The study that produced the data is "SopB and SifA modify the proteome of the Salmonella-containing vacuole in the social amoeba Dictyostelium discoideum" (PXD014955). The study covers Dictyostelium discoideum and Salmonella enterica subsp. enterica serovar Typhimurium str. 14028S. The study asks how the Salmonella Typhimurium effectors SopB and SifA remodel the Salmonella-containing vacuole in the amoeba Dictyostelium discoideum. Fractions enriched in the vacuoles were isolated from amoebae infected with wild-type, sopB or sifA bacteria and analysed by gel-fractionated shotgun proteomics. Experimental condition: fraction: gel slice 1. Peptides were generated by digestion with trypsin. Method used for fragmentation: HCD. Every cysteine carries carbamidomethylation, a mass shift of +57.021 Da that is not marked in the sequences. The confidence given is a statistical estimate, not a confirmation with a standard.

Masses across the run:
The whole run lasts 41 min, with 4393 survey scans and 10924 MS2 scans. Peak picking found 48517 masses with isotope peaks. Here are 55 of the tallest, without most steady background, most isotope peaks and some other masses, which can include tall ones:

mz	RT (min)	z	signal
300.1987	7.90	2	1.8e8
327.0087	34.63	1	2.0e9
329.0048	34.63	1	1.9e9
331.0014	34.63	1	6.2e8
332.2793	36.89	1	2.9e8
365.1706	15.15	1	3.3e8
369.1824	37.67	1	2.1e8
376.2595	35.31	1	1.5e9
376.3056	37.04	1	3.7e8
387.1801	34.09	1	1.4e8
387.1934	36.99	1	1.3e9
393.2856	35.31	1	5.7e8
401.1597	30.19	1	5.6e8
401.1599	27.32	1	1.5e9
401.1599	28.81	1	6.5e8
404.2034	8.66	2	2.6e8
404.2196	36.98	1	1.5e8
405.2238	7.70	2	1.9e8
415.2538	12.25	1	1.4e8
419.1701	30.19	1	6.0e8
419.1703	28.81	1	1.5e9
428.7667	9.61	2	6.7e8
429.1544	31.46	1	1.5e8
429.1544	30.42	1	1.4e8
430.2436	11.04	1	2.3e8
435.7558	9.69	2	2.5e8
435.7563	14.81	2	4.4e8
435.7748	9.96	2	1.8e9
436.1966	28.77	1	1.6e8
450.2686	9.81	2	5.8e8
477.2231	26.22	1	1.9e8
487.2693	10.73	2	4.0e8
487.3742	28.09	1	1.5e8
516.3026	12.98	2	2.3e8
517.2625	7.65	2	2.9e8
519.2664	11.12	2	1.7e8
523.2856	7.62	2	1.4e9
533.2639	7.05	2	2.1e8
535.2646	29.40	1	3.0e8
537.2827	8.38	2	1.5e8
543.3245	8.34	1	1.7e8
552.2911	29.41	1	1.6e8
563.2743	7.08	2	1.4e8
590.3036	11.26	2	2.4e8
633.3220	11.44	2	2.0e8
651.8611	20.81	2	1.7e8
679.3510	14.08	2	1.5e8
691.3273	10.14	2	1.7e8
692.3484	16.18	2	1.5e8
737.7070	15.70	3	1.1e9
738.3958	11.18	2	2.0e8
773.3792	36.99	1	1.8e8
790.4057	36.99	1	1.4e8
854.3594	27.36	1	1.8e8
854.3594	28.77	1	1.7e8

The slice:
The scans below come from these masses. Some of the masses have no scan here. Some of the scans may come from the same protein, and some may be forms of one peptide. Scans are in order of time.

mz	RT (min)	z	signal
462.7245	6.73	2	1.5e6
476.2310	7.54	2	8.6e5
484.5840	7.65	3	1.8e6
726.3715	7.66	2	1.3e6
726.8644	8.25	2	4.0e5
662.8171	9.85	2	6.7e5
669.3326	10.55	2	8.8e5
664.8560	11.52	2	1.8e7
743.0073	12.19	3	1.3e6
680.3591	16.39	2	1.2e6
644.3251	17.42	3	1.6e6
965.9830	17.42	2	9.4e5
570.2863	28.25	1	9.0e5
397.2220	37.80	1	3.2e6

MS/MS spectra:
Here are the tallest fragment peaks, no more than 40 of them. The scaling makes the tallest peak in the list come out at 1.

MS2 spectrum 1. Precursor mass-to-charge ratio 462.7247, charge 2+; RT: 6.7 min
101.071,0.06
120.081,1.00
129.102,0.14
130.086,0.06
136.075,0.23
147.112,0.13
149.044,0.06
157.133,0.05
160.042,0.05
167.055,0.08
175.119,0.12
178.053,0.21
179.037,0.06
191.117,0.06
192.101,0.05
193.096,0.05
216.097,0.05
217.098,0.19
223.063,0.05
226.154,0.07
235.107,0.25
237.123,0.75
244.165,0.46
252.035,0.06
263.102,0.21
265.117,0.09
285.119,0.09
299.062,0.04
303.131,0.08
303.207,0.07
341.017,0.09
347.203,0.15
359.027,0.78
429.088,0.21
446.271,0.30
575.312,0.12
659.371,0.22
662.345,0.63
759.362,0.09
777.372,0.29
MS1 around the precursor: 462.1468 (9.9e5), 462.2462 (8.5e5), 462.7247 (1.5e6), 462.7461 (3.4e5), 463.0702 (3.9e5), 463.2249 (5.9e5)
Annotation: y1 (175.119), y3 (347.203), y4 (446.271), y5 (575.312), y6 (662.345), y7 (777.372), b2 (263.102), y7-18 (759.362), a2 (235.107), imm(F) (120.081)
Candidate: FN(deam)SEVTAR
Match confidence: 0.99
Protein: Myosin-2 heavy chain (mhcA, P08799)

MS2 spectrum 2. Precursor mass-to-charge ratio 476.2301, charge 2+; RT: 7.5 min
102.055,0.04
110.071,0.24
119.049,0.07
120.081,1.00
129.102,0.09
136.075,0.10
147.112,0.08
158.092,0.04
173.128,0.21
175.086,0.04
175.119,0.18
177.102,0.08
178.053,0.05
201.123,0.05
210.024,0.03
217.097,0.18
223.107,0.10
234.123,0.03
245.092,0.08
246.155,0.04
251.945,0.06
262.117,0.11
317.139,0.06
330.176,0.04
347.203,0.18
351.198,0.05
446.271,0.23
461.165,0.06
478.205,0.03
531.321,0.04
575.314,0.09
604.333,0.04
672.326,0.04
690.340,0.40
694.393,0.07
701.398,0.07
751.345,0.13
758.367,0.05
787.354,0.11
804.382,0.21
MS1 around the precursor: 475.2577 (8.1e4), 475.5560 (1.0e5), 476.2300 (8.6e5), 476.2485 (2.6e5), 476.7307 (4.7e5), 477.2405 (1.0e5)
Compared with scan 1, this peptide measures about 27.01 Da heavier. The peaks in common include scan 1's y1, y3, y4 and y5. Moved by the same mass: that scan's y7 to 804.382.
Annotation: y1 (175.119), y2 (246.155), y3 (347.203), y4 (446.271), y5 (575.314), y6 (690.340), y7 (804.382), b2 (262.117), y1-17 (158.092), y3-17 (330.176), y6-18 (672.326), y7-17 (787.354), b2-17 (245.092), a2 (234.123), internal-VT-28 (173.128), internal-VT (201.123), imm(E) (102.055), imm(F) (120.081)
Candidate: FNS(fo)EVTAR
Match confidence: 0.90
Protein: Myosin-2 heavy chain (mhcA, P08799)

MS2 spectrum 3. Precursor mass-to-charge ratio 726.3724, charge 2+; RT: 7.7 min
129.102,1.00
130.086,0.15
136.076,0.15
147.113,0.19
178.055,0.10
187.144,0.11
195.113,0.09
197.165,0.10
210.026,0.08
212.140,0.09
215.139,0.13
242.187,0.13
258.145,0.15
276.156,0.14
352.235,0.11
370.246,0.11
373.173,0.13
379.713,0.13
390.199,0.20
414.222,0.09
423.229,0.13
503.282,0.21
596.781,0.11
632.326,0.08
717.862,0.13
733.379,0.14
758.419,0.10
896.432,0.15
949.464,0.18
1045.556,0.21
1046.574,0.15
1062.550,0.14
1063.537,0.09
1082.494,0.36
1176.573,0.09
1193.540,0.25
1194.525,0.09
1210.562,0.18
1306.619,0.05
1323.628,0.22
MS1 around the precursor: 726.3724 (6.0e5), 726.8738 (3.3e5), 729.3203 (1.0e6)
Annotation: y1 (147.113), y2 (276.156), y3 (390.199), y4 (503.282), y5 (632.326), y6 (733.379), y7 (896.432), y9 (1082.494), y10 (1210.562), y11 (1323.628), b2 (242.187), b3 (370.246), b8 (949.464), b9 (1062.550), y1-18 (129.102), y1-17 (130.086), y2-18 (258.145), y3-17 (373.173), y10-17 (1193.540), y10-18^2 (596.781), y11-17 (1306.619), b3-18 (352.235), precursor-17^2 (717.862), imm(Y) (136.076)
Candidate: KLQGEYTELNEK
Match confidence: 0.99
Protein: Myosin-2 heavy chain (mhcA, P08799)

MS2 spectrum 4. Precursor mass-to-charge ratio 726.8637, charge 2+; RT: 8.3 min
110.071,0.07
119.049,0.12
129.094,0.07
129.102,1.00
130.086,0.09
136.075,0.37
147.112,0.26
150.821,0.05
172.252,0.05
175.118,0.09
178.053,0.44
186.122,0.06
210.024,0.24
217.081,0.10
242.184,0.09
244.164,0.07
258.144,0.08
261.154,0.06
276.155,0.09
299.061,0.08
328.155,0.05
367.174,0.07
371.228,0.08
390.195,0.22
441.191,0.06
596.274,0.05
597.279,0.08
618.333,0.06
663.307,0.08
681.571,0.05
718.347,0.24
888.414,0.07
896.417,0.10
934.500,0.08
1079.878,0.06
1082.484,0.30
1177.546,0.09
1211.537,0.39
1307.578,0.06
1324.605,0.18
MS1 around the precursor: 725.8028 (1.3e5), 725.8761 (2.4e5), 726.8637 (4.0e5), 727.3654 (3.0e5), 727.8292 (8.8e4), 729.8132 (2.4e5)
Compared with scan 3, this peptide measures about 0.98 Da heavier. The peaks in common include that scan's b2, y1, y2, y3, y7 and y9. Shifted by that mass: that scan's b3 to 371.228, y10 to 1211.537, y11 to 1324.605.
Annotation: y1 (147.112), y2 (276.155), y3 (390.195), y7 (896.417), y9 (1082.484), y10 (1211.537), y11 (1324.605), b2 (242.184), b3 (371.228), b10 (1177.546), y1-18 (129.102), y1-17 (130.086), y2-18 (258.144), y10-18^2 (597.279), y11-17 (1307.578), precursor-17^2 (718.347), imm(Y) (136.075)
Candidate: KLQ(deam)GEYTELNEK
Match confidence: 0.99
Protein: Myosin-2 heavy chain (mhcA, P08799)

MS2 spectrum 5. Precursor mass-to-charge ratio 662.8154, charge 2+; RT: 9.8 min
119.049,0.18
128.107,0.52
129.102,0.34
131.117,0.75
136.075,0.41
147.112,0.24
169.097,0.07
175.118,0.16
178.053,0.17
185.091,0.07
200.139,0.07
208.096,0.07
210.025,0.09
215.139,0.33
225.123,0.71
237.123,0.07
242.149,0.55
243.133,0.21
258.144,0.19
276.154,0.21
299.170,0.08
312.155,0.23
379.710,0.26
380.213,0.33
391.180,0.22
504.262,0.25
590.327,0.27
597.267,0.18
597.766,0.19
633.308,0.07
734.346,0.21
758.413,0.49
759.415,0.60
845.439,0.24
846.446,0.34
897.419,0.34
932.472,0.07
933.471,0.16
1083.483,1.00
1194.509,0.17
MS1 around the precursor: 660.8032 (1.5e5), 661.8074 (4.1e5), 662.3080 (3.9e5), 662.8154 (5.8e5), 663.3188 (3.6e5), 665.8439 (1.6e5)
Annotation: y1 (147.112), y2 (276.154), y3 (391.180), y4 (504.262), y5 (633.308), y6 (734.346), y7 (897.419), y9 (1083.483), b2 (242.149), b3 (299.170), y1-18 (129.102), y2-18 (258.144), y10-17 (1194.509), y10-18^2 (597.267), y10-17^2 (597.766), b2-17 (225.123), internal-EL-28 (215.139), internal-EL (243.133), imm(Y) (136.075)
Candidate: LQGEYTELN(deam)EK
Match confidence: 0.99
Protein: Myosin-2 heavy chain (mhcA, P08799)

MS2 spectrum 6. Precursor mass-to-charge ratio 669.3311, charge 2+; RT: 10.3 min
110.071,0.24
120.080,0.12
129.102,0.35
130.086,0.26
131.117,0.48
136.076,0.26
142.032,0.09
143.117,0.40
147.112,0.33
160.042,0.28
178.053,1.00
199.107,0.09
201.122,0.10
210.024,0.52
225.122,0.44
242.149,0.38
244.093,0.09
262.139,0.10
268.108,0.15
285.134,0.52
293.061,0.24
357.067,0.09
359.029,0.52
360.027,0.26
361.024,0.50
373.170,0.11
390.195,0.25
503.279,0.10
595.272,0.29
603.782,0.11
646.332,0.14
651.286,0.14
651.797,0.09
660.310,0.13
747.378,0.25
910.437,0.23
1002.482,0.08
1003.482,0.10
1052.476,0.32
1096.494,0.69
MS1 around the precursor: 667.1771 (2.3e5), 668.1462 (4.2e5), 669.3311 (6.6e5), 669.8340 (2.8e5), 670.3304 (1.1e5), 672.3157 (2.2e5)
Compared with scan 5, this peptide measures about 13.03 Da heavier. Recurring here: that scan's b2 and y1. Shifted by that mass: scan 5's y5 to 646.332, y6 to 747.378, y7 to 910.437, y9 to 1096.494.
Annotation: y1 (147.112), y3 (390.195), y4 (503.279), y5 (646.332), y6 (747.378), y7 (910.437), y9 (1096.494), b2 (242.149), y1-18 (129.102), y1-17 (130.086), y3-17 (373.170), y10-18^2 (603.782), b2-17 (225.122), precursor-18^2 (660.310), imm(Y) (136.076)
Candidate: LQGEYTE(me)LNEK
Match confidence: 0.90
Protein: Myosin-2 heavy chain (mhcA, P08799)

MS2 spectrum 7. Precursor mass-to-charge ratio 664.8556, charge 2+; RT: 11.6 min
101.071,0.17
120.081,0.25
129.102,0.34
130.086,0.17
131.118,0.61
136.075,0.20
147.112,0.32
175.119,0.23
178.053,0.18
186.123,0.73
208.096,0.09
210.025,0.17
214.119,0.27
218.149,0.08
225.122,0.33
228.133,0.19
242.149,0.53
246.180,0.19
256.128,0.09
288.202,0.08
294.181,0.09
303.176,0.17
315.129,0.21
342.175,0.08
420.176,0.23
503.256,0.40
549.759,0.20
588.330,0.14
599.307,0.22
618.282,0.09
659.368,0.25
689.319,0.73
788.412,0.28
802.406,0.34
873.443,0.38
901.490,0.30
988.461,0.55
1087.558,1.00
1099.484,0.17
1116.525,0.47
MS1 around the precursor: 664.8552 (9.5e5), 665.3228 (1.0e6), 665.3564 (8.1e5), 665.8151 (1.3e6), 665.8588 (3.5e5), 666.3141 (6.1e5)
Annotation: y1 (147.112), y2 (218.149), y5 (588.330), y6 (659.368), y7 (788.412), y8 (901.490), y10 (1087.558), b2 (242.149), y1-18 (129.102), y1-17 (130.086), y11-18^2 (599.307), b2-17 (225.122), internal-QGE (315.129), imm(Q) (101.071)
Candidate: LQGELEAEQLAK
Match confidence: 0.99
Protein: Myosin-2 heavy chain (mhcA, P08799)

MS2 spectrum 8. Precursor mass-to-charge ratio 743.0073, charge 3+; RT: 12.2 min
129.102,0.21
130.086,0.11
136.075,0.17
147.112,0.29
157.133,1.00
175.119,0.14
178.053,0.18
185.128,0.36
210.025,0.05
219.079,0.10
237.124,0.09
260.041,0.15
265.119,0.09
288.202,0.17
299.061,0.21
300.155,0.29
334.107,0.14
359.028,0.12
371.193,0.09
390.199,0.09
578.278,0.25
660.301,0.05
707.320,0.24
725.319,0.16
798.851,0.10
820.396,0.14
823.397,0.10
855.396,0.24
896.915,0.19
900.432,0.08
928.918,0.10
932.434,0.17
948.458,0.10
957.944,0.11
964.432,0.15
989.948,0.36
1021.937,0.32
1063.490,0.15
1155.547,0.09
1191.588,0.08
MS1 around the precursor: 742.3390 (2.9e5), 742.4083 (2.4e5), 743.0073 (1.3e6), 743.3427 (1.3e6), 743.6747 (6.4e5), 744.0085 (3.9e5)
Annotation: y1 (147.112), y4 (390.199), y6 (578.278), y7 (707.320), y8 (820.396), y9 (948.458), y10 (1063.490), y11 (1191.588), y14^2 (798.851), y15^2 (855.396), y16^2 (928.918), y17^2 (964.432), y18^2 (1021.937), b2 (185.128), b3 (300.155), b4 (371.193), y1-18 (129.102), y1-17 (130.086), y5-18^2 (237.124), y13-18^2 (725.319), y15-64^2 (823.397), y16-64^2 (896.915), y17-64^2 (932.434), y18-64^2 (989.948), a2 (157.133), internal-AM(ox) (219.079), internal-DAM(ox) (334.107)
Candidate: ALDAM(ox)LEEM(ox)KDQLESTGGEK
Match confidence: 0.99
Protein: Myosin-2 heavy chain (mhcA, P08799)

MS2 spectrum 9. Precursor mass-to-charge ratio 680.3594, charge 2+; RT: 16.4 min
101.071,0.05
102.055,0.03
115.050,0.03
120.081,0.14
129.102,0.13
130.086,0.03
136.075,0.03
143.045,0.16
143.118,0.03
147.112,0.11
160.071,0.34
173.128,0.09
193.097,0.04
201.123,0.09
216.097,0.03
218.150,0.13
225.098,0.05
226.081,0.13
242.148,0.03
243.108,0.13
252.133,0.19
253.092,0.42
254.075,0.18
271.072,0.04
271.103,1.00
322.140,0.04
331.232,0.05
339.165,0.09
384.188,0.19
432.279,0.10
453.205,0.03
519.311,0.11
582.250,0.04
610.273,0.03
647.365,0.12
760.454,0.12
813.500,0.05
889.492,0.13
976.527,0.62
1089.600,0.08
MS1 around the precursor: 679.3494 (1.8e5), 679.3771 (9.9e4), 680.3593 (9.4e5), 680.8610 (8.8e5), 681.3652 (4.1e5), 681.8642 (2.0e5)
Annotation: y1 (147.112), y2 (218.150), y3 (331.232), y4 (432.279), y5 (519.311), y6 (647.365), y7 (760.454), y8 (889.492), y9 (976.527), b1 (143.045), b2 (271.103), b3 (384.188), y1-18 (129.102), y1-17 (130.086), y2-17 (201.123), b2-18 (253.092), b2-17 (254.075), b4-18 (453.205), b5-18 (582.250), a1 (115.050), a2 (243.108), internal-QS (216.097), internal-QI (242.148), imm(Q) (101.071), imm(E) (102.055)
Candidate: (fo)-NQISELQSTIAK
Match confidence: 0.85
Protein: Myosin-2 heavy chain (mhcA, P08799)

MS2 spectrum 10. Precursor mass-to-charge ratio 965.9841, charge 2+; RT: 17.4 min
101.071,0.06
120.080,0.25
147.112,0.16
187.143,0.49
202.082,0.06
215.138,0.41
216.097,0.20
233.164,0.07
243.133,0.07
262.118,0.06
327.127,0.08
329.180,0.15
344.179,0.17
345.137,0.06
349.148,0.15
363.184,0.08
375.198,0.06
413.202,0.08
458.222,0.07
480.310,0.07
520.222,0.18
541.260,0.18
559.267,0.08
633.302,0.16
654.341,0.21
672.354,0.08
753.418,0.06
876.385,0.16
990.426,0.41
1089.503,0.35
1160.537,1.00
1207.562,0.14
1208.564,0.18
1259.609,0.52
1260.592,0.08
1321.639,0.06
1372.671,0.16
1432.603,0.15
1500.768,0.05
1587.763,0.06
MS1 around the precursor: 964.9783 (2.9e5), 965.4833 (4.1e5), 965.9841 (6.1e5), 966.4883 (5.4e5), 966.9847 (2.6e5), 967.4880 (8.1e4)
Annotation: y1 (147.112), y4 (520.222), y5 (633.302), y7 (876.385), y8 (990.426), y9 (1089.503), y10 (1160.537), y11 (1259.609), y12 (1372.671), y13 (1500.768), y14 (1587.763), b2 (215.138), b3 (344.179), b5 (559.267), b6 (672.354), b4-18 (413.202), b5-18 (541.260), b6-18 (654.341), b7-18 (753.418), a2 (187.143), internal-SQ (216.097), internal-LE (243.133), internal-ESQ-18 (327.127), internal-SQL (329.180), internal-ESQ (345.137), internal-LESQ (458.222), imm(Q) (101.071)
Candidate: TLESQLVAVNNELDEEK
Match confidence: 0.99
Protein: Myosin-2 heavy chain (mhcA, P08799)

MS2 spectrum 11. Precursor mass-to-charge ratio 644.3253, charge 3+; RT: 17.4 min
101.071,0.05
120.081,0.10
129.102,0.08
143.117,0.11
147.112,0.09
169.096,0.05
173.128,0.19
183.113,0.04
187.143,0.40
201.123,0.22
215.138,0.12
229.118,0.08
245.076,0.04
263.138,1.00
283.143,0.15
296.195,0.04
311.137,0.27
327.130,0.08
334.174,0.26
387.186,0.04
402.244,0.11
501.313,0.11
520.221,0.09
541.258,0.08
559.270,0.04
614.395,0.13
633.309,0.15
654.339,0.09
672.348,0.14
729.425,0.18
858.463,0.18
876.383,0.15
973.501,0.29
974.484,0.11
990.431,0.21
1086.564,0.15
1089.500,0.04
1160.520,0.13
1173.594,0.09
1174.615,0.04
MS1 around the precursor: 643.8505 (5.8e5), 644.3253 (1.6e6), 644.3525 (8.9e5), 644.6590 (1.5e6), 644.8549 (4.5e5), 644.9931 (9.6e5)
The same neutral mass as scan 10, at another charge and at about the same time. The peaks in common include that scan's b6, y1, y4, y5, y7, y8, y9 and y10.
Annotation: y1 (147.112), y4 (520.221), y5 (633.309), y7 (876.383), y8 (990.431), y9 (1089.500), y10 (1160.520), b2 (215.138), b5 (559.270), b6 (672.348), y1-18 (129.102), y3-18 (387.186), b5-18 (541.258), b6-18 (654.339), a2 (187.143), imm(Q) (101.071)
Candidate: TLESQLVAVNNELDEEK
Match confidence: 0.99
Protein: Myosin-2 heavy chain (mhcA, P08799)

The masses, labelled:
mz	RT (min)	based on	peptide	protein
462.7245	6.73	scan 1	FN(deam)SEVTAR	mhcA
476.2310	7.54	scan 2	FNS(fo)EVTAR	mhcA
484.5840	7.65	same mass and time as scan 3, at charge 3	KLQGEYTELNEK	mhcA
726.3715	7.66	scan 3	KLQGEYTELNEK	mhcA
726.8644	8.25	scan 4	KLQ(deam)GEYTELNEK	mhcA
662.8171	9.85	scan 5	LQGEYTELN(deam)EK	mhcA
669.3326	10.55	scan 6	LQGEYTE(me)LNEK	mhcA
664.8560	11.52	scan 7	LQGELEAEQLAK	mhcA
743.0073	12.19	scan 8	ALDAM(ox)LEEM(ox)KDQLESTGGEK	mhcA
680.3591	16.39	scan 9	(fo)-NQISELQSTIAK	mhcA
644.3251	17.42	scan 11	TLESQLVAVNNELDEEK	mhcA
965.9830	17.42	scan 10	TLESQLVAVNNELDEEK	mhcA
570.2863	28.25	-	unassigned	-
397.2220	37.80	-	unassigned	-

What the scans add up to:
- Scans 1, 2, 3, 4, 5, 6, 7, 8, 9, 10 and 11: 7 peptides of Myosin-2 heavy chain (mhcA, P08799). These scans cover residues 1063-1082, 1091-1107, 1119-1138, 1157-1168 and 1183-1194 of its 2116 residues.